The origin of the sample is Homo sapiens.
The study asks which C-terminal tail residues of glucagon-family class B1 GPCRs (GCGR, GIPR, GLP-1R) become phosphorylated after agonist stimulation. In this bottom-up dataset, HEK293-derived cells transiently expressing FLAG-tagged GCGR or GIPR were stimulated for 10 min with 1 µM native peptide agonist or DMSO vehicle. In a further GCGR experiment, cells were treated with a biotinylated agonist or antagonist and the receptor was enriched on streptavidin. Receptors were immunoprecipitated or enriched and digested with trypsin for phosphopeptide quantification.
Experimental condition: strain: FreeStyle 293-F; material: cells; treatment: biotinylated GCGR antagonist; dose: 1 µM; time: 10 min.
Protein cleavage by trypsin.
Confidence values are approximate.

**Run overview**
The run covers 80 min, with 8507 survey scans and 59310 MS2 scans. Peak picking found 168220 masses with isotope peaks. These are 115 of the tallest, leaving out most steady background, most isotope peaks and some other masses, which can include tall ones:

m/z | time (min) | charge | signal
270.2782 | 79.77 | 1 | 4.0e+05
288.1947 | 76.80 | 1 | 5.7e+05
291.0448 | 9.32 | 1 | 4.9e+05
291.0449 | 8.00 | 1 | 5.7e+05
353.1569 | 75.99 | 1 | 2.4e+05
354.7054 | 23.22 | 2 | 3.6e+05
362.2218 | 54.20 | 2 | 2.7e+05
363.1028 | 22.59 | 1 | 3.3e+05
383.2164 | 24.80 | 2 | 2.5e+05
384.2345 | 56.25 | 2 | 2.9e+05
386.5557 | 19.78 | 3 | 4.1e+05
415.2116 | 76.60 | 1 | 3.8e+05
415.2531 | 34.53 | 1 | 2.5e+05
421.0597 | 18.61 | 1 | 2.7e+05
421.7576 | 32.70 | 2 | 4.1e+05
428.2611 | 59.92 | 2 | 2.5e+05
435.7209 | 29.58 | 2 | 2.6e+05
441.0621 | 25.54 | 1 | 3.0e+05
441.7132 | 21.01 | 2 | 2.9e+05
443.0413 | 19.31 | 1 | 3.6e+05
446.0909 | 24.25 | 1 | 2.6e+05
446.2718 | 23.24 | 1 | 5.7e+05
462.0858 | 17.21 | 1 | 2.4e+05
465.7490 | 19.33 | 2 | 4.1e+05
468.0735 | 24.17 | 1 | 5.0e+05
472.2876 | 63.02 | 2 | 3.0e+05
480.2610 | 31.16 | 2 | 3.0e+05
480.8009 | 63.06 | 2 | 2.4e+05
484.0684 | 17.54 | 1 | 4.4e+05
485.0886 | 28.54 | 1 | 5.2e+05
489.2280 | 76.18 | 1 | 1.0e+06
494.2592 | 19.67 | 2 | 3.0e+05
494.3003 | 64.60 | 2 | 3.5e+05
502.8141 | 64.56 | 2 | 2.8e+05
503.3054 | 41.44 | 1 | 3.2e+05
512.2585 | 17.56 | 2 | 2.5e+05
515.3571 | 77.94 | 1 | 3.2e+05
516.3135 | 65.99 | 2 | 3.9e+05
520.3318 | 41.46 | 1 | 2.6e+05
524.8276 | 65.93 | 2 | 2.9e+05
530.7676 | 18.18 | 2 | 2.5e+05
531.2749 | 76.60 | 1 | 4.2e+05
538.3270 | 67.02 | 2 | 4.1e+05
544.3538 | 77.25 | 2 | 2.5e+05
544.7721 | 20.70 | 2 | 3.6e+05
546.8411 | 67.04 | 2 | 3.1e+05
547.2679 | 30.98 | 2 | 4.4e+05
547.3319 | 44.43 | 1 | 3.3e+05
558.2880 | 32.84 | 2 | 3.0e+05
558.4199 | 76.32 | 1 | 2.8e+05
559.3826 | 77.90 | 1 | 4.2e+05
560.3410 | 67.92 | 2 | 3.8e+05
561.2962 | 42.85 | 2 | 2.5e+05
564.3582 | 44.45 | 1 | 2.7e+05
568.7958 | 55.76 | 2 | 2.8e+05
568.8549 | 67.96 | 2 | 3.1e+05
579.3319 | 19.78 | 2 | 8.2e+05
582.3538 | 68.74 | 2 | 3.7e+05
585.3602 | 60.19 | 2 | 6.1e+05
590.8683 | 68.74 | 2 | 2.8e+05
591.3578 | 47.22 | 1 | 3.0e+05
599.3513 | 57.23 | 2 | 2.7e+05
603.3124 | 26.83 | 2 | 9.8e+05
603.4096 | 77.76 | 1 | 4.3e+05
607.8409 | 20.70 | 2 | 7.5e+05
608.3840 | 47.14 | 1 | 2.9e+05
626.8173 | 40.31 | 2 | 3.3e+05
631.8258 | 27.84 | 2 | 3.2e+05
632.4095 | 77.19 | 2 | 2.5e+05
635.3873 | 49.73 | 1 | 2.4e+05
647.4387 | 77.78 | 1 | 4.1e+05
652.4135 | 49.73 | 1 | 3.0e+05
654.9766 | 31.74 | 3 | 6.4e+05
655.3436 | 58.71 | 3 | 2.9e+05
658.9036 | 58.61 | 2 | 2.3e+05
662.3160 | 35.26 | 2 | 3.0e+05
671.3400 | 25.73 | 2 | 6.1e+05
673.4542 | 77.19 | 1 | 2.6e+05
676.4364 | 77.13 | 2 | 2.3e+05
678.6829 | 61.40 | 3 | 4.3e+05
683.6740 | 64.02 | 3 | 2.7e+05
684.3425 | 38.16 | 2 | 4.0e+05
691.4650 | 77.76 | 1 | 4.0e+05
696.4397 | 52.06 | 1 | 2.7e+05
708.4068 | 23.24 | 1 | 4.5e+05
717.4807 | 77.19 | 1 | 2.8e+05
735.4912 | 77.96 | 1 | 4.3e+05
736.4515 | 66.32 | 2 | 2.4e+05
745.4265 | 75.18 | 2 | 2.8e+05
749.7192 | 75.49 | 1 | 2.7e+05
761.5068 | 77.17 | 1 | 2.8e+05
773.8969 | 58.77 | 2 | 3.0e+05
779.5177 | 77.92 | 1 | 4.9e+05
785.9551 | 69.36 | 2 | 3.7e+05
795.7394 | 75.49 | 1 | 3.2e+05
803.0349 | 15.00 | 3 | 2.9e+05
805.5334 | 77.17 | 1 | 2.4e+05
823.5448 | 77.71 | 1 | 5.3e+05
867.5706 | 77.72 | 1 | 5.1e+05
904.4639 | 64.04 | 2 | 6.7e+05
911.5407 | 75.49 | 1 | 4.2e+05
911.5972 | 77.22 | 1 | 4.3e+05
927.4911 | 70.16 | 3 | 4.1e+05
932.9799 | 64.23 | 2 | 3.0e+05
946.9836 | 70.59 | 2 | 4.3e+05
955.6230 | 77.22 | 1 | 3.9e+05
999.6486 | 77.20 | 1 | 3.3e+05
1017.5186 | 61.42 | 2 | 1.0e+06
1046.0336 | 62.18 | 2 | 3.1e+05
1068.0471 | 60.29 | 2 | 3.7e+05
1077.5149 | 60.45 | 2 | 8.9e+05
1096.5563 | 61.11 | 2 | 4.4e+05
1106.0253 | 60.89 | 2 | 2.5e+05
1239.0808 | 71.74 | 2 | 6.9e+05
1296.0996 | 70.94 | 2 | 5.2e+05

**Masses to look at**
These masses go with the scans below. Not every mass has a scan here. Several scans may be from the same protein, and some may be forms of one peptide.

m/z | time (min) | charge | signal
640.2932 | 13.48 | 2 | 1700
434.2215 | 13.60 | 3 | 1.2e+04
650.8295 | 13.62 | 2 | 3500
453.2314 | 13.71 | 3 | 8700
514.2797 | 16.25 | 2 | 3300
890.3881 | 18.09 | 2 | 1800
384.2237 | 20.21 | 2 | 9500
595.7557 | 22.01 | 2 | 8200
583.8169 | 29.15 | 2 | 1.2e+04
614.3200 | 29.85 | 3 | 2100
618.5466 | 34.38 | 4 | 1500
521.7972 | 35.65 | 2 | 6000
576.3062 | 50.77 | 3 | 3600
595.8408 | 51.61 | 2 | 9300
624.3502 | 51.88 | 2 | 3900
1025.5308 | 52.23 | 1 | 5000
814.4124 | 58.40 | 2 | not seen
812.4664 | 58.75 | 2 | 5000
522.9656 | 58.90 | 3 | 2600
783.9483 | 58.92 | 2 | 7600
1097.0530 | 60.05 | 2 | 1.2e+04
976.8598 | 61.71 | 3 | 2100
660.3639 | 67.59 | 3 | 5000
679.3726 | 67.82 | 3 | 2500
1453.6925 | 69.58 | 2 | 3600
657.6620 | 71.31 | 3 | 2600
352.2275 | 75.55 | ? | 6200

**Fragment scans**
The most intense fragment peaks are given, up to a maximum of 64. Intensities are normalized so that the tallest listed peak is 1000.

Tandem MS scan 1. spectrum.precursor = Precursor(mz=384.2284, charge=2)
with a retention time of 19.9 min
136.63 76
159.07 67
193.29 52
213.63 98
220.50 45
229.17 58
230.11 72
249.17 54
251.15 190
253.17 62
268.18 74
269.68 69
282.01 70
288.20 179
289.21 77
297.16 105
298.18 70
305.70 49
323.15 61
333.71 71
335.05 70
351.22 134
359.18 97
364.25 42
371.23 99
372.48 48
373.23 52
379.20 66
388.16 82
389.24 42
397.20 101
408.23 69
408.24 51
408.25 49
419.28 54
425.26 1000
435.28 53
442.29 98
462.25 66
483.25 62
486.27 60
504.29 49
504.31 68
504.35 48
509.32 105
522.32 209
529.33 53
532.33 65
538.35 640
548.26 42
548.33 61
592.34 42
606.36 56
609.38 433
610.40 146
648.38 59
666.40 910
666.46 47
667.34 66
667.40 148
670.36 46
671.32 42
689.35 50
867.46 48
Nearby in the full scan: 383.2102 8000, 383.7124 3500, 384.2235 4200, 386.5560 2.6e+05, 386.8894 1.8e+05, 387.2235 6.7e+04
Candidates, best first: {"TGALHLR": "99%"}
From: Protein CASC3 (CASC3, O15234)
Matched peaks:
| m/z | ion |
|---|---|
| 159.07 | b(2) |
| 230.11 | b(3) |
| 251.15 | internal LH |
| 269.68 | y(4)++ |
| 288.20 | y(2) |
| 333.71 | y(6)++ |
| 408.24 | y(3)-NH3 |
| 425.26 | y(3) |
| 462.25 | b(5)-H2O |
| 538.35 | y(4) |
| 609.38 | y(5) |
| 666.40 | y(6) |

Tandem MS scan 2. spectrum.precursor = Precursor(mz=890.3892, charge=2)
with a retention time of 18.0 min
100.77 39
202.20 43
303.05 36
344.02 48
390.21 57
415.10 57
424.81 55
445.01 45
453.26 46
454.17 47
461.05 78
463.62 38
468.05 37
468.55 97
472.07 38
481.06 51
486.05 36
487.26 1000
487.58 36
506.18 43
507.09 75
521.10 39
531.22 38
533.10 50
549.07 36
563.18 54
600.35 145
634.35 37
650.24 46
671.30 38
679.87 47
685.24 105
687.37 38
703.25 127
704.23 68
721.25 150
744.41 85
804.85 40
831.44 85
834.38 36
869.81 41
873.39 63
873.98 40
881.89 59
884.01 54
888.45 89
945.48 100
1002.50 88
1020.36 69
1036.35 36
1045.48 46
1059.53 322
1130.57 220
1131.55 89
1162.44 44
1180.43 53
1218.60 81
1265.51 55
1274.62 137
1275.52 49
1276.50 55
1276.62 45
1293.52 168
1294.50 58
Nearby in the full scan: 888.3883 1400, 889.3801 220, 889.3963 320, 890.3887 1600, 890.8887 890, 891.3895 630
Candidates, best first: {"GGGSC(cam)SGSAGGGGSGSLPSQR": "99%"}
From: Protein CASC3 (CASC3, O15234)
Matched peaks:
| m/z | ion |
|---|---|
| 390.21 | y(3) |
| 487.26 | y(4) |
| 506.18 | b(6) |
| 563.18 | b(7) |
| 600.35 | y(5) |
| 687.37 | y(6) |
| 703.25 | b(9)-H2O |
| 721.25 | b(9) |
| 744.41 | y(7) |
| 804.85 | y(18)++ |
| 831.44 | y(8) |
| 881.89 | prec-NH3++ |
| 888.45 | y(9) |
| 945.48 | y(10) |
| 1002.50 | y(11) |
| 1059.53 | y(12) |
| 1130.57 | y(13) |
| 1162.44 | b(16)-H2O |
| 1180.43 | b(16) |
| 1274.62 | y(15) |
| 1275.52 | b(17)-H2O |
| 1293.52 | b(17) |

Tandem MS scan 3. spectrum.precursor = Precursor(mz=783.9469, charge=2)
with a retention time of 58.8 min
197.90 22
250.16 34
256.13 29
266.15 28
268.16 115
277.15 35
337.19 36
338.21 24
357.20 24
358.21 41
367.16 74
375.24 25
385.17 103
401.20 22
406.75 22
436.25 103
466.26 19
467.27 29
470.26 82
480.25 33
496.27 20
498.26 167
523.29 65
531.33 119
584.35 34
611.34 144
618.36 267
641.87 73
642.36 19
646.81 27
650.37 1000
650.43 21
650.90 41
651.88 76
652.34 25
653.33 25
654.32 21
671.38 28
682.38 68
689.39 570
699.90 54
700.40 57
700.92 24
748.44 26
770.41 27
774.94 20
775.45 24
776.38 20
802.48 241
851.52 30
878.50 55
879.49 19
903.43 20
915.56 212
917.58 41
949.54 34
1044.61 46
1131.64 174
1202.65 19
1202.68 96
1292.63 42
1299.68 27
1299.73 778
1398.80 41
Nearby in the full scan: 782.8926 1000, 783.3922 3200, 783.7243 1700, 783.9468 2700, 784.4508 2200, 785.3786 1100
Candidates, best first: {"APVPASELLASGVLSR": "99%"}
From: Plectin (PLEC, Q15149)
Matched peaks:
| m/z | ion |
|---|---|
| 250.16 | b(3)-H2O |
| 268.16 | b(3) |
| 358.21 | y(3)-NH3 |
| 375.24 | y(3) |
| 385.17 | internal PASE |
| 436.25 | b(5) |
| 498.26 | internal PASEL |
| 523.29 | b(6) |
| 531.33 | y(5) |
| 611.34 | internal PASELL |
| 618.36 | y(6) |
| 650.37 | y(13)++ |
| 652.34 | b(7) |
| 671.38 | y(7)-H2O |
| 689.39 | y(7) |
| 699.90 | y(14)++ |
| 700.40 | y(14)++ isotope |
| 748.44 | y(15)++ |
| 774.94 | prec-H2O++ |
| 775.45 | prec-H2O++ isotope |
| 802.48 | y(8) |
| 878.50 | b(9) |
| 915.56 | y(9) |
| 949.54 | b(10) |
| 1044.61 | y(10) |
| 1131.64 | y(11) |
| 1202.68 | y(12) |
| 1299.73 | y(13) |
| 1398.80 | y(14) |

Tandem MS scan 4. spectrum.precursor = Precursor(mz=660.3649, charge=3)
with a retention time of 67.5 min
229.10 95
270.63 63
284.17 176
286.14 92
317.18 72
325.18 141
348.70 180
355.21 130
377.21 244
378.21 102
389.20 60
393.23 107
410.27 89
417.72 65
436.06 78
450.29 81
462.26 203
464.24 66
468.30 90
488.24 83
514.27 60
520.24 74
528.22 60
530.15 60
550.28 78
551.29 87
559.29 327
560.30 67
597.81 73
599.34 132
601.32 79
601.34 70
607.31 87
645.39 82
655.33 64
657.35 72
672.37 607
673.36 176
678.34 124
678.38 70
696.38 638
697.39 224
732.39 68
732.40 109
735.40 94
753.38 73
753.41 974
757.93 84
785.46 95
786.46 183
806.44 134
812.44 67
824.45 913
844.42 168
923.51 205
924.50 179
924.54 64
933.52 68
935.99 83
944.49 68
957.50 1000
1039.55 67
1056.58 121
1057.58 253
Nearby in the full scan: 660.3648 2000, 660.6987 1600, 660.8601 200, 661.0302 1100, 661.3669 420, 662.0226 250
Candidates, best first: {"IPNIYAIGDVVAGPMLAHK": "98%"}
From: Dihydrolipoyl dehydrogenase, mitochondrial (DLD, P09622)
Matched peaks:
| m/z | ion |
|---|---|
| 229.10 | internal PM |
| 284.17 | y(2) |
| 325.18 | b(3) |
| 348.70 | y(6)++ |
| 355.21 | y(3) |
| 377.21 | y(7)++ |
| 450.29 | y(4)-H2O |
| 462.26 | y(9)++ |
| 468.30 | y(4) |
| 550.28 | internal PMLAH |
| 559.29 | internal PNIYA |
| 560.30 | y(11)-H2O++ |
| 597.81 | y(12)++ |
| 599.34 | y(5) |
| 601.34 | b(5) |
| 655.33 | b(6)-NH3 |
| 672.37 | b(6) |
| 696.38 | y(6) |
| 753.41 | y(7) |
| 785.46 | b(7) |
| 824.45 | y(8) |
| 923.51 | y(9) |
| 924.50 | y(18)-H2O++ |
| 957.50 | b(9) |
| 1039.55 | b(10)-NH3 |
| 1056.58 | b(10) |

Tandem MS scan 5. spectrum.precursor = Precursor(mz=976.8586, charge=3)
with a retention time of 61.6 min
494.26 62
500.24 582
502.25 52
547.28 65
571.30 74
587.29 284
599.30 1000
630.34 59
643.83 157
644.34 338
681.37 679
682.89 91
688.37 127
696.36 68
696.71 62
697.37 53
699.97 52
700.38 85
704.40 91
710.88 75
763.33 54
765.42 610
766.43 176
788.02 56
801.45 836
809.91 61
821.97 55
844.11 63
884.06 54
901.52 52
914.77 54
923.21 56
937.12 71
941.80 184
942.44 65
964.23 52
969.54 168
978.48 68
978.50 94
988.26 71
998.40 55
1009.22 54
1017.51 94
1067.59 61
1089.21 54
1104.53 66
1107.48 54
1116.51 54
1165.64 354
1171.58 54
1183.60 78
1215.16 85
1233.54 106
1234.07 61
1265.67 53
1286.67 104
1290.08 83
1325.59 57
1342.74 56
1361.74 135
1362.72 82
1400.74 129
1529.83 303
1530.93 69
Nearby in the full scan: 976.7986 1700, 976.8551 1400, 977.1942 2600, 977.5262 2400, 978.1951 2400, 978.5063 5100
Candidates, best first: {"(cam)-LAEEVPPPPEGLIPAPPVPETTPTPPTK": "30%", "something else": "70%"}
From: Protein CASC3 (CASC3, O15234), if the peptide is right
Matched peaks:
| m/z | ion |
|---|---|
| 500.24 | b(4) |
| 599.30 | b(5) |
| 681.37 | y(13)++ |
| 696.36 | b(6) |
| 765.42 | y(15)++ |
| 821.97 | y(16)++ |
| 1165.64 | y(23)++ |
| 1215.16 | y(24)++ |
| 1286.67 | b(12) |
| 1361.74 | y(13) |
| 1529.83 | y(15) |

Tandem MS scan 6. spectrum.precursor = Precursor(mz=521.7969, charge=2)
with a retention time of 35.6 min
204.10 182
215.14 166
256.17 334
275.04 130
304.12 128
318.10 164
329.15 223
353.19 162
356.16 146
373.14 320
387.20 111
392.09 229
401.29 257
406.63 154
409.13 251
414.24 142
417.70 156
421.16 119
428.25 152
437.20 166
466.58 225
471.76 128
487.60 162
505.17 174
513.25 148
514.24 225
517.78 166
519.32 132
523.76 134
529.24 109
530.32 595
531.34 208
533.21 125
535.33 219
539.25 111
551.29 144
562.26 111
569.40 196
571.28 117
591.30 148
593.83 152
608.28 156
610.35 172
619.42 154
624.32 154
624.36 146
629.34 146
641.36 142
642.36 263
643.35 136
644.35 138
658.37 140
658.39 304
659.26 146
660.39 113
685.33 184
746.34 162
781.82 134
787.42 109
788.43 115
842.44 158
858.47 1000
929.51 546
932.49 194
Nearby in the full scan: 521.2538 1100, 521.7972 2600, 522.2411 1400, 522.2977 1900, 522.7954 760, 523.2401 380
Candidates, best first: {"LAAEQELIR": "99%"}
From: Plectin (PLEC, Q15149)
Matched peaks:
| m/z | ion |
|---|---|
| 256.17 | b(3) |
| 329.15 | internal AEQ |
| 401.29 | y(3) |
| 530.32 | y(4) |
| 641.36 | y(5)-NH3 |
| 658.39 | y(5) |
| 787.42 | y(6) |
| 858.47 | y(7) |
| 929.51 | y(8) |

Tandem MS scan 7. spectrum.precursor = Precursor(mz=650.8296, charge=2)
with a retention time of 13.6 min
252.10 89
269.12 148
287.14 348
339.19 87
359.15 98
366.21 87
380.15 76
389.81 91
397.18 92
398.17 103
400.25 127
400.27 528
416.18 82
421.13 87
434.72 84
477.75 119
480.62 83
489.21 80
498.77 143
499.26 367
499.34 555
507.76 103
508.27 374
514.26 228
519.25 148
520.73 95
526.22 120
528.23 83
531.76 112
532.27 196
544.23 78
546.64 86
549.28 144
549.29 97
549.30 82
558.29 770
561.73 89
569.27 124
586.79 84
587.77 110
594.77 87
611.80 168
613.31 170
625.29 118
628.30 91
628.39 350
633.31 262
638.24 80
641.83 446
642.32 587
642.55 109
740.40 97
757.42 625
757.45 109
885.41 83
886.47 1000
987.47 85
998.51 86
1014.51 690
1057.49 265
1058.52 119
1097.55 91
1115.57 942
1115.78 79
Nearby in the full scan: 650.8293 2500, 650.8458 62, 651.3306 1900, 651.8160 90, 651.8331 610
Candidates, best first: {"GQTQEEEVRPK": "99%"}
From: Protein CASC3 (CASC3, O15234)
Matched peaks:
| m/z | ion |
|---|---|
| 269.12 | b(3)-H2O |
| 287.14 | b(3) |
| 359.15 | internal TQE |
| 397.18 | b(4)-H2O |
| 398.17 | b(4)-NH3 |
| 400.27 | y(3) |
| 434.72 | y(7)-H2O++ |
| 499.26 | y(8)-NH3++ |
| 499.34 | y(4) |
| 507.76 | y(8)++ |
| 514.26 | internal EEVR |
| 520.73 | b(9)-NH3++ |
| 526.22 | b(5)-H2O |
| 544.23 | b(5) |
| 549.28 | y(9)-H2O++ |
| 558.29 | y(9)++ |
| 569.27 | b(10)-NH3++ |
| 613.31 | y(10)-H2O++ |
| 628.39 | y(5) |
| 641.83 | prec-H2O++ |
| 642.32 | prec-NH3++ |
| 740.40 | y(6)-NH3 |
| 757.42 | y(6) |
| 886.47 | y(7) |
| 1014.51 | y(8) |
| 1057.49 | b(9) |
| 1097.55 | y(9)-H2O |
| 1115.57 | y(9) |

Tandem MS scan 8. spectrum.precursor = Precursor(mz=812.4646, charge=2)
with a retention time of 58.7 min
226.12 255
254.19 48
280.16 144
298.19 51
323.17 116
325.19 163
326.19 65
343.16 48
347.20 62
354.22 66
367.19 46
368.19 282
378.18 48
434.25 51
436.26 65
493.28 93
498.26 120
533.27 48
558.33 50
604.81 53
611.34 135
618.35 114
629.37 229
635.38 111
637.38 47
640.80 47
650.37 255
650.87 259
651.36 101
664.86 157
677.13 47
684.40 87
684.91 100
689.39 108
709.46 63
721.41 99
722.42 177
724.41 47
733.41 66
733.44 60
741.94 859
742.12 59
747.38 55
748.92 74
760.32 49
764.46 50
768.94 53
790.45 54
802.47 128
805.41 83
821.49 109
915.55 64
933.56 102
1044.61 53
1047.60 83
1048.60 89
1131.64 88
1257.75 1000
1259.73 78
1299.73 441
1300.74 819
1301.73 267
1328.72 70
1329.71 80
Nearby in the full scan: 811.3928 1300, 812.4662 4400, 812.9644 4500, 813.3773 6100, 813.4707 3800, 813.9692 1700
Compared with scan 3, this peptide measures about 57.04 Da heavier. Shared peaks include scan 3's y(6), y(7), y(8), y(9), y(10), y(11), y(13) and y(13)++.
Candidates, best first: {"(cam)-APVPASELLASGVLSR": "70%", "something else": "30%"}
From: Plectin (PLEC, Q15149), if the peptide is right
Matched peaks:
| m/z | ion |
|---|---|
| 226.12 | b(2) |
| 325.19 | b(3) |
| 493.28 | b(5) |
| 618.35 | y(6) |
| 650.37 | y(13)++ |
| 650.87 | y(13)++ isotope |
| 689.39 | y(7) |
| 802.47 | y(8) |
| 915.55 | y(9) |
| 1044.61 | y(10) |
| 1131.64 | y(11) |
| 1299.73 | y(13) |

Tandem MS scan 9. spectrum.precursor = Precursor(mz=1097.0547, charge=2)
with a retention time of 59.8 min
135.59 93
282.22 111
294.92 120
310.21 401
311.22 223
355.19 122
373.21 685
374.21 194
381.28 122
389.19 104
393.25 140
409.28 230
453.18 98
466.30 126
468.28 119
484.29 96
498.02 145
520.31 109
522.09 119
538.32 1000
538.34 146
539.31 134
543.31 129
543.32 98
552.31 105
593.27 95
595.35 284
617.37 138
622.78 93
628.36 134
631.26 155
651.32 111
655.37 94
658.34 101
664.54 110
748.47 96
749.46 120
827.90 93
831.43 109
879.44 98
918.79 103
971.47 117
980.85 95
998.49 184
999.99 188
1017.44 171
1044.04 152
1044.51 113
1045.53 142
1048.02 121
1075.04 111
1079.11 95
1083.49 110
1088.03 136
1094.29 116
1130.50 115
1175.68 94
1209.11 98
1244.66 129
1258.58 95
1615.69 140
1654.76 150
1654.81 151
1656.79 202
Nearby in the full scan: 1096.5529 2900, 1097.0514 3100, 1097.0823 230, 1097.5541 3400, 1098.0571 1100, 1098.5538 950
Candidates, best first: unknown

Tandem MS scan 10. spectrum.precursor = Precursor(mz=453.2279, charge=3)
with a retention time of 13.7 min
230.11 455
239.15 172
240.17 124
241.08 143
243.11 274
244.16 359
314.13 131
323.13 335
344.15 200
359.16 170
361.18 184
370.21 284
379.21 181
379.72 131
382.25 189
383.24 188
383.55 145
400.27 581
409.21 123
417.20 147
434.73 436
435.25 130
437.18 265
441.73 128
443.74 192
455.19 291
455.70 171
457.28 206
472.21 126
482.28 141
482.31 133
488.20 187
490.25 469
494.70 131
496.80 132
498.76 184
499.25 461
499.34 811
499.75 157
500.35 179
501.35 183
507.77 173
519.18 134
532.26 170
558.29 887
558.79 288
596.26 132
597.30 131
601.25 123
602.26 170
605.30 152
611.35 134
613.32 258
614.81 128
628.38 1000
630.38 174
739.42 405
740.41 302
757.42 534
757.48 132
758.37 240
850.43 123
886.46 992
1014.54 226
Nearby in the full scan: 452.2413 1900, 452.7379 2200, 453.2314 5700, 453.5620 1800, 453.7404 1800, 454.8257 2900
Compared with scan 7, the neutral mass is about 57.02 Da heavier. Shared peaks include that scan's y(3), y(4), y(5), y(6), y(7), y(8)++ and y(9)++. Moved by the same mass: scan 7's b(3) to 344.15, b(5) to 601.25.
Candidates, best first: {"(cam)-GQTQEEEVRPK": "70%", "something else": "30%"}
From: Protein CASC3 (CASC3, O15234), if the peptide is right
Matched peaks:
| m/z | ion |
|---|---|
| 243.11 | b(2) |
| 244.16 | y(2) |
| 344.15 | b(3) |
| 359.16 | internal TQE |
| 370.21 | y(6)-H2O++ |
| 379.21 | y(6)++ |
| 383.24 | y(3)-NH3 |
| 400.27 | y(3) |
| 434.73 | y(7)-H2O++ |
| 443.74 | y(7)++ |
| 455.19 | b(4)-NH3 |
| 472.21 | b(4) |
| 482.31 | y(4)-NH3 |
| 488.20 | internal TQEE |
| 498.76 | y(8)-H2O++ |
| 499.25 | y(8)-NH3++ |
| 499.34 | y(4) |
| 507.77 | y(8)++ |
| 558.29 | y(9)++ |
| 601.25 | b(5) |
| 611.35 | y(5)-NH3 |
| 613.32 | y(10)-H2O++ |
| 628.38 | y(5) |
| 739.42 | y(6)-H2O |
| 740.41 | y(6)-NH3 |
| 757.42 | y(6) |
| 886.46 | y(7) |
| 1014.54 | y(8) |

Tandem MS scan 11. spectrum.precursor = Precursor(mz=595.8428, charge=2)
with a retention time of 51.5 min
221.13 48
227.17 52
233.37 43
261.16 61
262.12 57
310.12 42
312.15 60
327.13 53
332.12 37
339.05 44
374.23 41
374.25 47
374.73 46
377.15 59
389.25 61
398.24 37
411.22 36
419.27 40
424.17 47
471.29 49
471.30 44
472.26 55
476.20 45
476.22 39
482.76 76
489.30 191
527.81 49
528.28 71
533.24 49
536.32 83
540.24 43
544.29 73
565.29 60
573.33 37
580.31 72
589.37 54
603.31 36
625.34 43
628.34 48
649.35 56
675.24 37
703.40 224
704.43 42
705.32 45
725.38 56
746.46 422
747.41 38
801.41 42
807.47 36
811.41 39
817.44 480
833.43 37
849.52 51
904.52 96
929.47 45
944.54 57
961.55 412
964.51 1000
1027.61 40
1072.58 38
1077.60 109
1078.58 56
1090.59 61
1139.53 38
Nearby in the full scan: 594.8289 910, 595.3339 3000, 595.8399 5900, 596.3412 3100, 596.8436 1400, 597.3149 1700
Candidates, best first: {"LLFNDVQTLK": "99%"}
From: Plectin (PLEC, Q15149)
Matched peaks:
| m/z | ion |
|---|---|
| 227.17 | b(2) |
| 374.25 | b(3) |
| 471.29 | y(4)-H2O |
| 482.76 | y(8)++ |
| 489.30 | y(4) |
| 603.31 | b(5) |
| 703.40 | y(6) |
| 817.44 | y(7) |
| 964.51 | y(8) |
| 1077.60 | y(9) |
Probably mixed in: VEGGTPLFTLR/2 at m/z 595.34, with y(3) 389.25, y(4) 536.32, y(6) 746.46, y(8) 904.52, y(9) 961.55, y(10) 1090.59

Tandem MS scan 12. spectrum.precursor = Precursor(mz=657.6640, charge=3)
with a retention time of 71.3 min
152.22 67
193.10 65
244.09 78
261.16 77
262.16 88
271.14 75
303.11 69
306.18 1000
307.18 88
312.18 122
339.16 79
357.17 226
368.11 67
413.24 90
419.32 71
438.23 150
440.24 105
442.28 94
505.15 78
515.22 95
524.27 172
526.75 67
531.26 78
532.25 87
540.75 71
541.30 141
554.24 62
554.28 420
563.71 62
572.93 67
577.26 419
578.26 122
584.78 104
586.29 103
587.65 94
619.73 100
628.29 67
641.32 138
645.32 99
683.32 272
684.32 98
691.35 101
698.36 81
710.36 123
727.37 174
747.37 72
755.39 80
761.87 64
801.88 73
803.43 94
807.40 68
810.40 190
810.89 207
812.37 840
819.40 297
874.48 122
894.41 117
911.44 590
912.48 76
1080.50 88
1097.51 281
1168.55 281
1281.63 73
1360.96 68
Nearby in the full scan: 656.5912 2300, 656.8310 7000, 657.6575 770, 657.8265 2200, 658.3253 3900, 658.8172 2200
Candidates, best first: {"(cam)-YLQDLLAWVEENQHR": "75%", "something else": "25%"}
From: Plectin (PLEC, Q15149), if the peptide is right
Matched peaks:
| m/z | ion |
|---|---|
| 193.10 | a(1) |
| 306.18 | a(2) |
| 312.18 | y(2) |
| 357.17 | internal LQD |
| 413.24 | internal DLLA |
| 440.24 | y(3) |
| 540.75 | y(8)-NH3++ |
| 554.28 | y(4) |
| 577.26 | b(4) |
| 584.78 | y(9)++ |
| 641.32 | y(10)++ |
| 683.32 | y(5) |
| 755.39 | y(12)++ |
| 803.43 | b(6) |
| 810.40 | y(13)-H2O++ |
| 810.89 | y(13)-NH3++ |
| 812.37 | y(6) |
| 819.40 | y(13)++ |
| 874.48 | b(7) |
| 894.41 | y(7)-NH3 |
| 911.44 | y(7) |
| 1080.50 | y(8)-NH3 |
| 1097.51 | y(8) |
| 1168.55 | y(9) |
| 1281.63 | y(10) |

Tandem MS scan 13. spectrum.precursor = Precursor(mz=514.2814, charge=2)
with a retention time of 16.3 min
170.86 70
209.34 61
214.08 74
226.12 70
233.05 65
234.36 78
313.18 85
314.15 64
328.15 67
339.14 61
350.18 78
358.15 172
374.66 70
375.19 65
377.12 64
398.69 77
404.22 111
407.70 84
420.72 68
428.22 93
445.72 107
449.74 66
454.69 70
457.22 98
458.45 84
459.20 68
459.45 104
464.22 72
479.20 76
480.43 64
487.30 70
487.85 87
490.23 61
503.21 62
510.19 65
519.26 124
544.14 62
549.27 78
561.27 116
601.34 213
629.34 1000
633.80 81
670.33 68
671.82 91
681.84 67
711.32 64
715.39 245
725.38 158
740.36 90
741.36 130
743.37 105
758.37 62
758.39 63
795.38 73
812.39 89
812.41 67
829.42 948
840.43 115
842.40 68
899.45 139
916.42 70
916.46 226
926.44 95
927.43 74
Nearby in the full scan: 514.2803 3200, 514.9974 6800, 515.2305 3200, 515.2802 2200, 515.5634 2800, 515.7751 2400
Candidates, best first: {"VVAEPQTQR": "99%"}
From: La-related protein 4B (LARP4B, Q92615)
Matched peaks:
| m/z | ion |
|---|---|
| 404.22 | y(3) |
| 629.34 | y(5) |
| 725.38 | b(7) |
| 740.36 | y(6)-H2O |
| 741.36 | y(6)-NH3 |
| 758.37 | y(6) |
| 812.39 | y(7)-NH3 |
| 829.42 | y(7) |

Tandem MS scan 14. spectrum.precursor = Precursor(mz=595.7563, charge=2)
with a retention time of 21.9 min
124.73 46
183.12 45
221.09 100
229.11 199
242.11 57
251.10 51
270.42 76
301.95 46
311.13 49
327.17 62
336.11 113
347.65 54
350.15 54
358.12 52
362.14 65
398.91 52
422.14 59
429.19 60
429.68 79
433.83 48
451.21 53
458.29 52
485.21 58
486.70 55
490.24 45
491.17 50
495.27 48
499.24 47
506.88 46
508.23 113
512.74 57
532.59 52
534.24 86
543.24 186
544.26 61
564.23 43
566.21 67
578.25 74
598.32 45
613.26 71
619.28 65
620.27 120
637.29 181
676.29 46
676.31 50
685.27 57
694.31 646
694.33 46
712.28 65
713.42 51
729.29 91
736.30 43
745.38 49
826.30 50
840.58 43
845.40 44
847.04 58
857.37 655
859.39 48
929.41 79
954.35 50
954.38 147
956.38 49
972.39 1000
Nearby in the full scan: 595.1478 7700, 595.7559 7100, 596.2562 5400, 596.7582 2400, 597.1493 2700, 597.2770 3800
Candidates, best first: unknown

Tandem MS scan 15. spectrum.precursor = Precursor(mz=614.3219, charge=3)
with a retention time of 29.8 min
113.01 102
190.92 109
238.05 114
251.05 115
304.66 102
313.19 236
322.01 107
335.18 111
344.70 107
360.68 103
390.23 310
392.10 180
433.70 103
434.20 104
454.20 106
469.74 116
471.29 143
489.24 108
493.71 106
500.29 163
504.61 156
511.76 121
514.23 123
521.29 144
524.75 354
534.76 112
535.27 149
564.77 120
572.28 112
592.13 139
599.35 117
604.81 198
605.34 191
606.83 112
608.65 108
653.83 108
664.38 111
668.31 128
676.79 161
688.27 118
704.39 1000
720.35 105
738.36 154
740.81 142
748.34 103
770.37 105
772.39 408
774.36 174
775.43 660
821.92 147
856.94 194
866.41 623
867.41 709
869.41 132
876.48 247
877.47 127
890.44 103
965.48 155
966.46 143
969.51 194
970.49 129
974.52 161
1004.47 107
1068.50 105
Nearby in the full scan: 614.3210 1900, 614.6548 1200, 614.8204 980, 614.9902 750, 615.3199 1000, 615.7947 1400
Candidates, best first: {"(cam)-AALAHSEEVTASQVAATK": "80%", "something else": "20%"}
From: Plectin (PLEC, Q15149), if the peptide is right
Matched peaks:
| m/z | ion |
|---|---|
| 304.66 | b(6)++ |
| 313.19 | b(3) |
| 390.23 | y(4) |
| 433.70 | b(8)++ |
| 434.20 | b(8)++ isotope |
| 471.29 | y(5)-H2O |
| 521.29 | b(5) |
| 524.75 | b(10)-H2O++ |
| 599.35 | y(6)-H2O |
| 608.65 | prec-NH3+++ |
| 668.31 | b(13)-NH3++ |
| 704.39 | y(7) |
| 720.35 | y(14)-H2O++ |
| 775.43 | y(8) |
| 856.94 | y(17)++ |
| 866.41 | b(8) |
| 876.48 | y(9) |
| 965.48 | b(9) |

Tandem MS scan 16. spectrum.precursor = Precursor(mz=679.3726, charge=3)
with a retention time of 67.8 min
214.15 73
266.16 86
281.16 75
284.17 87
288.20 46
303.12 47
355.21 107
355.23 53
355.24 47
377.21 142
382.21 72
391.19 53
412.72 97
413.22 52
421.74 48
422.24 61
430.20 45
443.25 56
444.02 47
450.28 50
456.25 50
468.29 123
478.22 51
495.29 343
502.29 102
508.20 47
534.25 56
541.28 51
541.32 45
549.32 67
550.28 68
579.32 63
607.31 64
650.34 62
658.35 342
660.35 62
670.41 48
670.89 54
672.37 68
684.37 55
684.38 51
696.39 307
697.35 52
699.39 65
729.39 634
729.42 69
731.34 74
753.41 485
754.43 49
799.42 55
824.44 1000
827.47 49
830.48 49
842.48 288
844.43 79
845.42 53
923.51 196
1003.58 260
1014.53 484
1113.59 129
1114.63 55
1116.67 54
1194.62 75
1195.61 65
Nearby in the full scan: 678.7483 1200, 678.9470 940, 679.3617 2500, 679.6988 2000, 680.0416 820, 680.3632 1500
Compared with scan 4, this peptide measures about 57.02 Da heavier. Recurring here: scan 4's y(2), y(3), y(4), y(6), y(7), y(7)++, y(8) and y(9). Moved by the same mass: scan 4's b(3) to 382.21, b(5) to 658.35, b(6) to 729.39, b(7) to 842.48, b(9) to 1014.53.
Candidates, best first: {"(cam)-IPNIYAIGDVVAGPMLAHK": "75%", "something else": "25%"}
From: Dihydrolipoyl dehydrogenase, mitochondrial (DLD, P09622), if the peptide is right
Matched peaks:
| m/z | ion |
|---|---|
| 266.16 | y(2)-H2O |
| 284.17 | y(2) |
| 355.21 | y(3) |
| 377.21 | y(7)++ |
| 382.21 | b(3) |
| 412.72 | y(8)++ |
| 450.28 | y(4)-H2O |
| 468.29 | y(4) |
| 495.29 | b(4) |
| 550.28 | internal PMLAH |
| 658.35 | b(5) |
| 672.37 | internal PNIYAI |
| 696.39 | y(6) |
| 729.39 | b(6) |
| 753.41 | y(7) |
| 824.44 | y(8) |
| 842.48 | b(7) |
| 923.51 | y(9) |
| 1014.53 | b(9) |
| 1113.59 | b(10) |
| 1194.62 | y(12) |

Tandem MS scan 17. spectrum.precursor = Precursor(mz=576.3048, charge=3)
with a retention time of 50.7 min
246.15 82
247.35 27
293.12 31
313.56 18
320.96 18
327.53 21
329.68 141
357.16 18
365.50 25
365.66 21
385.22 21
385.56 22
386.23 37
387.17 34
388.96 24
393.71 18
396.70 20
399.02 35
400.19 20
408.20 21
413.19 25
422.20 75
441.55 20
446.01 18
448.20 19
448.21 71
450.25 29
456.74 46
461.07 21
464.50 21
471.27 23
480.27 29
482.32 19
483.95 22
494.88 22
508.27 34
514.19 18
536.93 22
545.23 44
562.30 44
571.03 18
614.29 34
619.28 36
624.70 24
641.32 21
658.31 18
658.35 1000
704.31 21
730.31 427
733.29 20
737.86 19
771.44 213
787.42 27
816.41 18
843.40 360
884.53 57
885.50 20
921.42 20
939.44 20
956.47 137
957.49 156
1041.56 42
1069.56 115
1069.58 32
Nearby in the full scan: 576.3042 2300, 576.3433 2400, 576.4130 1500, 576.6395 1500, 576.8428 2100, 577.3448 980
Candidates, best first: {"RDDGTGQLLLPLSDAR": "99%"}
From: Plectin (PLEC, Q15149)
Matched peaks:
| m/z | ion |
|---|---|
| 246.15 | y(2) |
| 293.12 | b(6)-NH3++ |
| 329.68 | y(6)++ |
| 365.66 | b(7)++ |
| 386.23 | y(7)++ |
| 387.17 | b(3) |
| 413.19 | b(8)-H2O++ |
| 422.20 | b(8)++ |
| 448.21 | y(4) |
| 545.23 | b(5) |
| 641.32 | y(6)-NH3 |
| 658.35 | y(6) |
| 730.31 | b(7) |
| 771.44 | y(7) |
| 843.40 | b(8) |
| 884.53 | y(8) |
| 939.44 | b(9)-NH3 |
| 956.47 | b(9) |
| 1041.56 | a(10) |
| 1069.56 | b(10) |

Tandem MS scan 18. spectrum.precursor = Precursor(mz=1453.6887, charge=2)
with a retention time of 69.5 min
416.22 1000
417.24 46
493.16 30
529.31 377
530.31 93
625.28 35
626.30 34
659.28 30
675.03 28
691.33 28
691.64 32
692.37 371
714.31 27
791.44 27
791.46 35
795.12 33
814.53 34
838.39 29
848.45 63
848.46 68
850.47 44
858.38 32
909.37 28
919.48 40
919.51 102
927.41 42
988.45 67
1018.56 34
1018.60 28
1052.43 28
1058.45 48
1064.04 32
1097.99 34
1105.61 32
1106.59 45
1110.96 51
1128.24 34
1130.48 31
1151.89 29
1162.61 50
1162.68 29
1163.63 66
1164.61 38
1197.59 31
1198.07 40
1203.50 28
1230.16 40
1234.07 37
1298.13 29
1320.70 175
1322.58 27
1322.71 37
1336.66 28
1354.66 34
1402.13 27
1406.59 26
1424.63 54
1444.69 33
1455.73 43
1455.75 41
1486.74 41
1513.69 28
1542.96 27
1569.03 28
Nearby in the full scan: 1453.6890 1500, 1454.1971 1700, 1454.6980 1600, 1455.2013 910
Candidates, best first: {"EALEAESAWC(cam)YLYGTGSVAGVYLPGSR": "90%"}
From: Plectin (PLEC, Q15149)
Matched peaks:
| m/z | ion |
|---|---|
| 416.22 | y(4) |
| 529.31 | y(5) |
| 625.28 | b(6)-H2O |
| 692.37 | y(6) |
| 791.44 | y(7) |
| 848.46 | y(8) |
| 919.51 | y(9) |
| 1018.56 | y(10) |
| 1105.61 | y(11) |
| 1162.61 | y(12) |
| 1320.70 | y(14) |
| 1444.69 | prec-H2O++ |

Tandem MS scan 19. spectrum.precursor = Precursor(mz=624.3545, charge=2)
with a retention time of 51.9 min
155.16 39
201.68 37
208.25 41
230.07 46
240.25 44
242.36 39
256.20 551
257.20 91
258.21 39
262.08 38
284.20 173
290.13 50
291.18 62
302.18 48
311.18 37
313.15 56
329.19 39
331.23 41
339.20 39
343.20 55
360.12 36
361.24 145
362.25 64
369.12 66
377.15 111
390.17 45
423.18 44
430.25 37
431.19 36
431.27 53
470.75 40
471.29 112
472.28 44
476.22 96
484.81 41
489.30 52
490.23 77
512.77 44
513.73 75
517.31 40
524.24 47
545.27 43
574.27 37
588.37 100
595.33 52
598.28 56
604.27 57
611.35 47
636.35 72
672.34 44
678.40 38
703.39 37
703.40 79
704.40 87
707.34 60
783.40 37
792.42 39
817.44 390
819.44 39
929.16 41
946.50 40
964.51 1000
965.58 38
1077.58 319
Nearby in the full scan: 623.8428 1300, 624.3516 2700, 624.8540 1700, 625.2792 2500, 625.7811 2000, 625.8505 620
Relative to scan 11, the neutral mass is about 57.02 Da heavier. Recurring here: that scan's y(4), y(6), y(7), y(8) and y(9). Shifted by that mass: scan 11's b(2) to 284.20, b(3) to 431.27.
Candidates, best first: {"(cam)-LLFNDVQTLK": "85%", "something else": "15%"}
From: Plectin (PLEC, Q15149)
Matched peaks:
| m/z | ion |
|---|---|
| 256.20 | a(2) |
| 284.20 | b(2) |
| 343.20 | y(6)-H2O++ |
| 361.24 | y(3) |
| 377.15 | internal FND |
| 431.27 | b(3) |
| 471.29 | y(4)-H2O |
| 472.28 | y(4)-NH3 |
| 476.22 | internal FNDV |
| 489.30 | y(4) |
| 490.23 | internal LFND |
| 588.37 | y(5) |
| 703.40 | y(6) |
| 817.44 | y(7) |
| 946.50 | y(8)-H2O |
| 964.51 | y(8) |
| 1077.58 | y(9) |

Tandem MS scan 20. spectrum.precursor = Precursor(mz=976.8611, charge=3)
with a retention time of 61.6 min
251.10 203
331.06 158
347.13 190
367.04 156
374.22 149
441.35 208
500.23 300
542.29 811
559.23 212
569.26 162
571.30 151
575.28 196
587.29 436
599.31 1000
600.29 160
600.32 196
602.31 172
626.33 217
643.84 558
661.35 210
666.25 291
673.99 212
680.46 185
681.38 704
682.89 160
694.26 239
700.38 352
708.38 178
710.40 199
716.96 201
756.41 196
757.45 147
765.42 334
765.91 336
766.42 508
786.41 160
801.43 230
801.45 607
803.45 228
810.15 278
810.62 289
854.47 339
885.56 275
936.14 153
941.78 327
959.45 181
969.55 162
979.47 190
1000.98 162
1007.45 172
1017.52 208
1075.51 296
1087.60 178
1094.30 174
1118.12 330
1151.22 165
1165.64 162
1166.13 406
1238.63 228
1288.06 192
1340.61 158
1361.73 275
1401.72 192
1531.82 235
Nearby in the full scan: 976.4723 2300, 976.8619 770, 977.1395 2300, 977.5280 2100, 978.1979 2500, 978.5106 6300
Candidates, best first: none found

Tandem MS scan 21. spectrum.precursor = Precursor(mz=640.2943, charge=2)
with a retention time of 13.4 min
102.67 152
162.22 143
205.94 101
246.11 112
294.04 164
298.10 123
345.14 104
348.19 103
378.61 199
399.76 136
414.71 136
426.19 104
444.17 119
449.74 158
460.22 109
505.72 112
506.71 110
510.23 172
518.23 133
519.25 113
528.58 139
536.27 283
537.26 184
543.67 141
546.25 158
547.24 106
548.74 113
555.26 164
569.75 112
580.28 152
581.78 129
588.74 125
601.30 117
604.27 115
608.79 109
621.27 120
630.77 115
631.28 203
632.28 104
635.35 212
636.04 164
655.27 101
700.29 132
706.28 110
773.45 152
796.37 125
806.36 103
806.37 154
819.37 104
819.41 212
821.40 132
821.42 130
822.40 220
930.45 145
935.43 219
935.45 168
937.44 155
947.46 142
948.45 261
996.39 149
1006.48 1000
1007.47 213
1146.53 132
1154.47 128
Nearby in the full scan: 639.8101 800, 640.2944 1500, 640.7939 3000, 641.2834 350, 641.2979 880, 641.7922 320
Candidates, best first: {"(cam)-SEANDAVNSSTK": "35%", "something else": "65%"}
From: Protein CASC3 (CASC3, O15234), if the peptide is right
Matched peaks:
| m/z | ion |
|---|---|
| 246.11 | a(2) |
| 345.14 | b(3) |
| 519.25 | y(5)-NH3 |
| 536.27 | y(5) |
| 631.28 | prec-H2O++ |
| 635.35 | y(6) |
| 821.40 | y(8) |
| 935.45 | y(9) |
| 1006.48 | y(10) |

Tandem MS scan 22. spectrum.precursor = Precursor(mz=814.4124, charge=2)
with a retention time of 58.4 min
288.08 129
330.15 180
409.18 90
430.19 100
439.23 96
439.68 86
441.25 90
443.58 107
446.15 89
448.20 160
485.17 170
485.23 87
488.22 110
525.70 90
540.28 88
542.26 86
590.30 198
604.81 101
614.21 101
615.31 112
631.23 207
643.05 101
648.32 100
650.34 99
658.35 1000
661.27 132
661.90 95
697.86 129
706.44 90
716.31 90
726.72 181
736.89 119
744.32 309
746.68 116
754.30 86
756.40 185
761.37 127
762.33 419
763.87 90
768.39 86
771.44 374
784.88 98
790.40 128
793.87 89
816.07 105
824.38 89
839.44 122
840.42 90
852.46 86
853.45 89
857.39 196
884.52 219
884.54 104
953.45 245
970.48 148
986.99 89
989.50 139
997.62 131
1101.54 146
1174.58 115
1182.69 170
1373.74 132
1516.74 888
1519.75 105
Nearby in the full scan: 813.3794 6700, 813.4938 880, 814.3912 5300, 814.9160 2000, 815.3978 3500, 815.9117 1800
Candidates, best first: {"(cam)-DDGTGQLLLPLSDAR": "25%", "DD(cam)GTGQLLLPLSDAR": "5%", "something else": "70%"}
These differ only in where the modification sits.
From: Plectin (PLEC, Q15149), if the peptide is right
Matched peaks under the best match:
| m/z | ion |
|---|---|
| 288.08 | b(2) |
| 446.15 | b(4) |
| 485.17 | b(5)-H2O |
| 614.21 | b(6)-NH3 |
| 631.23 | b(6) |
| 658.35 | y(6) |
| 744.32 | b(7) |
| 771.44 | y(7) |
| 857.39 | b(8) |
| 884.52 | y(8) |
| 953.45 | b(9)-NH3 |
| 970.48 | b(9) |
| 997.62 | y(9) |
| 1182.69 | y(11) |

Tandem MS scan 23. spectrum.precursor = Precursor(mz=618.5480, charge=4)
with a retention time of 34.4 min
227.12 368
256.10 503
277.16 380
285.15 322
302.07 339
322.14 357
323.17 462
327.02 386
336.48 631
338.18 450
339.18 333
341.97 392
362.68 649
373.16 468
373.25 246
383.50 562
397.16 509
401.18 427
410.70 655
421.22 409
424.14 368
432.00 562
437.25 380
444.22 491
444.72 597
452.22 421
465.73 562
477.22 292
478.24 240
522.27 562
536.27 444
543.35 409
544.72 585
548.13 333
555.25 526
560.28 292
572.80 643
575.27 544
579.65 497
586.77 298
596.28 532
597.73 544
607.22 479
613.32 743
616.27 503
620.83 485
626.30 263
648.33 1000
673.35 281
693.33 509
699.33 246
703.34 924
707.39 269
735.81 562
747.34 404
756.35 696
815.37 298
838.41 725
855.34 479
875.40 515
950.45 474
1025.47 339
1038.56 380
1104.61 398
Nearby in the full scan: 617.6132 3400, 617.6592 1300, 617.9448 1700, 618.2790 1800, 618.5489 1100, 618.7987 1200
Candidates, best first: {"(cam)-VLHEAEGHIVTC(cam)ETNTGEVYR": "15%", "VLHEAEGH(cam)IVTC(cam)ETNTGEVYR": "10%", "VLH(cam)EAEGHIVTC(cam)ETNTGEVYR": "5%", "something else": "70%"}
These differ only in where the modification sits.
From: Small nuclear ribonucleoprotein Sm D3 (SNRPD3, P62318), if the peptide is right
Matched peaks under the best match:
| m/z | ion |
|---|---|
| 338.18 | y(2) |
| 362.68 | y(6)++ |
| 410.70 | y(7)-H2O++ |
| 437.25 | y(3) |
| 465.73 | b(8)++ |
| 522.27 | b(9)++ |
| 536.27 | b(4) |
| 560.28 | y(14)+++ |
| 613.32 | b(11)-H2O++ |
| 693.33 | b(12)-H2O++ |
| 838.41 | y(7) |

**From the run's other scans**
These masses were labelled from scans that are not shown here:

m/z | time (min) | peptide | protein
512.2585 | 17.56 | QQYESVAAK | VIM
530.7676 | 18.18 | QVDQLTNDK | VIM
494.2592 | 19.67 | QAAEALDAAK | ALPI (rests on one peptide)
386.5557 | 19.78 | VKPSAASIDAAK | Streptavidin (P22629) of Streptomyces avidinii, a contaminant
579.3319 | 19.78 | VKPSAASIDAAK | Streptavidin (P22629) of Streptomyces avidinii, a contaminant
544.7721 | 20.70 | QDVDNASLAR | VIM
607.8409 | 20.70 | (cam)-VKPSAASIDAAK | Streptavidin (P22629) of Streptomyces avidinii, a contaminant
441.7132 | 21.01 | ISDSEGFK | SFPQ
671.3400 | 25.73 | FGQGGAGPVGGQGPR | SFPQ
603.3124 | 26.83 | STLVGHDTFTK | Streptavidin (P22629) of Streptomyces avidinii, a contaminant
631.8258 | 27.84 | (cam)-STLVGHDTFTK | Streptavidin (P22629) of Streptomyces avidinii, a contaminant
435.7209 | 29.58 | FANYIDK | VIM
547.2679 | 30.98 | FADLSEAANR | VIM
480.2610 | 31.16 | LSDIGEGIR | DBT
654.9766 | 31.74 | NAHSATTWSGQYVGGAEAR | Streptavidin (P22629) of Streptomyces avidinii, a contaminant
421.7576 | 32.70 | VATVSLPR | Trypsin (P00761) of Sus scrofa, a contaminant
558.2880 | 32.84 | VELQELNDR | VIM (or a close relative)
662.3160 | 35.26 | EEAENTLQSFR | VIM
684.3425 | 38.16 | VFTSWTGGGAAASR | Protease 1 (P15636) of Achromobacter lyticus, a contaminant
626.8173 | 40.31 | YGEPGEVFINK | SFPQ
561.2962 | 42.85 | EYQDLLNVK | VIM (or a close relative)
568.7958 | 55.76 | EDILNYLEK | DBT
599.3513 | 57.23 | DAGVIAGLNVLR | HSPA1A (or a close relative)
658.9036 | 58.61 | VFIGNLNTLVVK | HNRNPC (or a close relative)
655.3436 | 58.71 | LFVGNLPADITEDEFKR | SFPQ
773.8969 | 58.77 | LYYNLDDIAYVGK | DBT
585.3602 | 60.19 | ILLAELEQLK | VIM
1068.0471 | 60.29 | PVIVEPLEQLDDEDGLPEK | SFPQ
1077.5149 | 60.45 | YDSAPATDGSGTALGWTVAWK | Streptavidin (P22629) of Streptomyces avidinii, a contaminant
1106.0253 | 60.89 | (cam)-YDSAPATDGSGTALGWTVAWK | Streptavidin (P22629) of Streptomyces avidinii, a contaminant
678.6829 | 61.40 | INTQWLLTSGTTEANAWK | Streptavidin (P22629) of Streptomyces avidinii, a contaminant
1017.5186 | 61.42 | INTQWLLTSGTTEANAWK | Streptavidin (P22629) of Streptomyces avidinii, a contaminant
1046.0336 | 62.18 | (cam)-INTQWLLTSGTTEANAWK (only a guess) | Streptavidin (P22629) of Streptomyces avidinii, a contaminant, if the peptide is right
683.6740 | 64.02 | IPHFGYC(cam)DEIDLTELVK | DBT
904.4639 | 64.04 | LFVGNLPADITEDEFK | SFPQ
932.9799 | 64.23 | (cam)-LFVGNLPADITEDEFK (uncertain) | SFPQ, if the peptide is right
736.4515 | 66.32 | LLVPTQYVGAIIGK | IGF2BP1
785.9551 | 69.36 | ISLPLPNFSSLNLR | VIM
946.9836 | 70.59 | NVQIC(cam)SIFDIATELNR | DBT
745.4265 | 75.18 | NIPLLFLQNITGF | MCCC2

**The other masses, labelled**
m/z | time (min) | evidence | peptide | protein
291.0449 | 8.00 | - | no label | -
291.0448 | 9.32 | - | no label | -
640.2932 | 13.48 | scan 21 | (cam)-SEANDAVNSSTK (only a guess) | CASC3, if the peptide is right
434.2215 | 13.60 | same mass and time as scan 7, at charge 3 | GQTQEEEVRPK | CASC3
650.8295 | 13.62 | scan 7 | GQTQEEEVRPK | CASC3
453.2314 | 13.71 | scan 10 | (cam)-GQTQEEEVRPK (uncertain) | CASC3, if the peptide is right
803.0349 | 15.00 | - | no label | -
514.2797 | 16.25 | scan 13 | VVAEPQTQR | LARP4B
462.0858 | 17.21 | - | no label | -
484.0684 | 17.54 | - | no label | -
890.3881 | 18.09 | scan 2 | GGGSC(cam)SGSAGGGGSGSLPSQR | CASC3
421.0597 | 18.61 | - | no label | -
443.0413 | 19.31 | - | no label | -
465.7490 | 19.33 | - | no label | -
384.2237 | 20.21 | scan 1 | TGALHLR | CASC3
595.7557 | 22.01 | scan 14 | no label | -
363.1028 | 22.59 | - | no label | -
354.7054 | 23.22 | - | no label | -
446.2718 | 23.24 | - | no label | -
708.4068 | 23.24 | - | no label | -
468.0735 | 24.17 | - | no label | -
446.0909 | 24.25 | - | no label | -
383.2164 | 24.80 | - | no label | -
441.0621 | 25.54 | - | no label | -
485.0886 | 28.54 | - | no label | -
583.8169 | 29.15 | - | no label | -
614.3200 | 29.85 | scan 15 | (cam)-AALAHSEEVTASQVAATK (uncertain) | PLEC, if the peptide is right
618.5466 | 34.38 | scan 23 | (cam)-VLHEAEGHIVTC(cam)ETNTGEVYR (only a guess) | SNRPD3, if the peptide is right
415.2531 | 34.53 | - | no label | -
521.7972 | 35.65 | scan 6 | LAAEQELIR | PLEC
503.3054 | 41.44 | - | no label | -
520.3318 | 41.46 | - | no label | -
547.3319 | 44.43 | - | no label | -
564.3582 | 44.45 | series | likely an ethoxylated polymer, one of a series with steps of C2H4O | -
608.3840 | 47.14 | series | likely an ethoxylated polymer, one of a series with steps of C2H4O | -
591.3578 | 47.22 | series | likely an ethoxylated polymer, one of a series with steps of C2H4O | -
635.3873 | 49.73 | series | likely an ethoxylated polymer, one of a series with steps of C2H4O | -
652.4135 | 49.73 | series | likely an ethoxylated polymer, one of a series with steps of C2H4O | -
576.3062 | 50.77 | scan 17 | RDDGTGQLLLPLSDAR | PLEC
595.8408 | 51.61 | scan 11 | LLFNDVQTLK | PLEC
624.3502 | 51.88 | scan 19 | (cam)-LLFNDVQTLK | PLEC
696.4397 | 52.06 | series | likely an ethoxylated polymer, one of a series with steps of C2H4O | -
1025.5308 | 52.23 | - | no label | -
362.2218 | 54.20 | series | likely an ethoxylated polymer, one of a series with steps of C2H4O | -
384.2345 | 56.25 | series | likely an ethoxylated polymer, one of a series with steps of C2H4O | -
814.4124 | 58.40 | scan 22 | (cam)-DDGTGQLLLPLSDAR (only a guess) | PLEC, if the peptide is right
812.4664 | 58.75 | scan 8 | (cam)-APVPASELLASGVLSR (uncertain) | PLEC, if the peptide is right
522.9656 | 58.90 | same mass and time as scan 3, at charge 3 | APVPASELLASGVLSR | PLEC
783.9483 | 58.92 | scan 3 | APVPASELLASGVLSR | PLEC
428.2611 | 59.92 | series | likely an ethoxylated polymer, one of a series with steps of C2H4O | -
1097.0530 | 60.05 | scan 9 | no label | -
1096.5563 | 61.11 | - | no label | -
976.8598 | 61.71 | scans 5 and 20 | (cam)-LAEEVPPPPEGLIPAPPVPETTPTPPTK (only a guess) | CASC3, if the peptide is right
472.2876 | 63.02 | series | likely an ethoxylated polymer, one of a series with steps of C2H4O | -
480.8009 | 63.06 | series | likely an ethoxylated polymer, one of a series with steps of C2H4O | -
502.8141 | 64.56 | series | likely an ethoxylated polymer, one of a series with steps of C2H4O | -
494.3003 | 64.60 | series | likely an ethoxylated polymer, one of a series with steps of C2H4O | -
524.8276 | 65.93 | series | likely an ethoxylated polymer, one of a series with steps of C2H4O | -
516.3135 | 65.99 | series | likely an ethoxylated polymer, one of a series with steps of C2H4O | -
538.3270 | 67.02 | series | likely an ethoxylated polymer, one of a series with steps of C2H4O | -
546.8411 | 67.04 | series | likely an ethoxylated polymer, one of a series with steps of C2H4O | -
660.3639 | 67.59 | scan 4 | IPNIYAIGDVVAGPMLAHK | DLD
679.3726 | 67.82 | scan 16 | (cam)-IPNIYAIGDVVAGPMLAHK (uncertain) | DLD, if the peptide is right
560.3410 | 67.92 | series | likely an ethoxylated polymer, one of a series with steps of C2H4O | -
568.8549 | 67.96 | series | likely an ethoxylated polymer, one of a series with steps of C2H4O | -
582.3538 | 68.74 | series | likely an ethoxylated polymer, one of a series with steps of C2H4O | -
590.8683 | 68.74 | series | likely an ethoxylated polymer, one of a series with steps of C2H4O | -
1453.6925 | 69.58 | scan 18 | EALEAESAWC(cam)YLYGTGSVAGVYLPGSR | PLEC
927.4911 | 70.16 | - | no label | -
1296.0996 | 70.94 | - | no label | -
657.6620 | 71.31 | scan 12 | (cam)-YLQDLLAWVEENQHR (uncertain) | PLEC, if the peptide is right
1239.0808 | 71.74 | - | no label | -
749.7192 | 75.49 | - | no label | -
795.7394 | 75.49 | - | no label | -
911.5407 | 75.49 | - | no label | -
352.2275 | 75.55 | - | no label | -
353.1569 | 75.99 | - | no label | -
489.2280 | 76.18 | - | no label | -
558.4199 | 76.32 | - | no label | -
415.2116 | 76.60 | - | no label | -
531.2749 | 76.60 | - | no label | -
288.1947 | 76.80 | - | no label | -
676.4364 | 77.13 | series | likely an ethoxylated polymer, one of a series with steps of C2H4O | -
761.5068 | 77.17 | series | likely an ethoxylated polymer, one of a series with steps of C2H4O | -
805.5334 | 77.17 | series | likely an ethoxylated polymer, one of a series with steps of C2H4O | -
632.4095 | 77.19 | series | likely an ethoxylated polymer, one of a series with steps of C2H4O | -
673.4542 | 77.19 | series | likely an ethoxylated polymer, one of a series with steps of C2H4O | -
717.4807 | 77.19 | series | likely an ethoxylated polymer, one of a series with steps of C2H4O | -
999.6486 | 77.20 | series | likely an ethoxylated polymer, one of a series with steps of C2H4O | -
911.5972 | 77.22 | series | likely an ethoxylated polymer, one of a series with steps of C2H4O | -
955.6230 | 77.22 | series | likely an ethoxylated polymer, one of a series with steps of C2H4O | -
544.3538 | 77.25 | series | likely an ethoxylated polymer, one of a series with steps of C2H4O | -
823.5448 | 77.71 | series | likely an ethoxylated polymer, one of a series with steps of C2H4O | -
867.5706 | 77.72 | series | likely an ethoxylated polymer, one of a series with steps of C2H4O | -
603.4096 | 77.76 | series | likely an ethoxylated polymer, one of a series with steps of C2H4O | -
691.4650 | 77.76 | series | likely an ethoxylated polymer, one of a series with steps of C2H4O | -
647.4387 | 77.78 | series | likely an ethoxylated polymer, one of a series with steps of C2H4O | -
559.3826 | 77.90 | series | likely an ethoxylated polymer, one of a series with steps of C2H4O | -
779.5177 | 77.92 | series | likely an ethoxylated polymer, one of a series with steps of C2H4O | -
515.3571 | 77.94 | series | likely an ethoxylated polymer, one of a series with steps of C2H4O | -
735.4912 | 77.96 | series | likely an ethoxylated polymer, one of a series with steps of C2H4O | -
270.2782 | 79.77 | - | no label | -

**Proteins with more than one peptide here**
- Scans 1, 2 and 7: 3 peptides of Protein CASC3 (CASC3, O15234). These scans cover residues 32-52, 56-62 and 195-205 of its 703 residues. Scans 5, 10 and 21 may belong here too.
- Scans 3, 6, 11, 17, 18 and 19: 5 peptides of Plectin (PLEC, Q15149). These scans cover residues 588-597, 1846-1854, 3447-3462, 3812-3838 and 4003-4018 of its 4684 residues. Scans 8, 12, 15 and 22 may belong here too.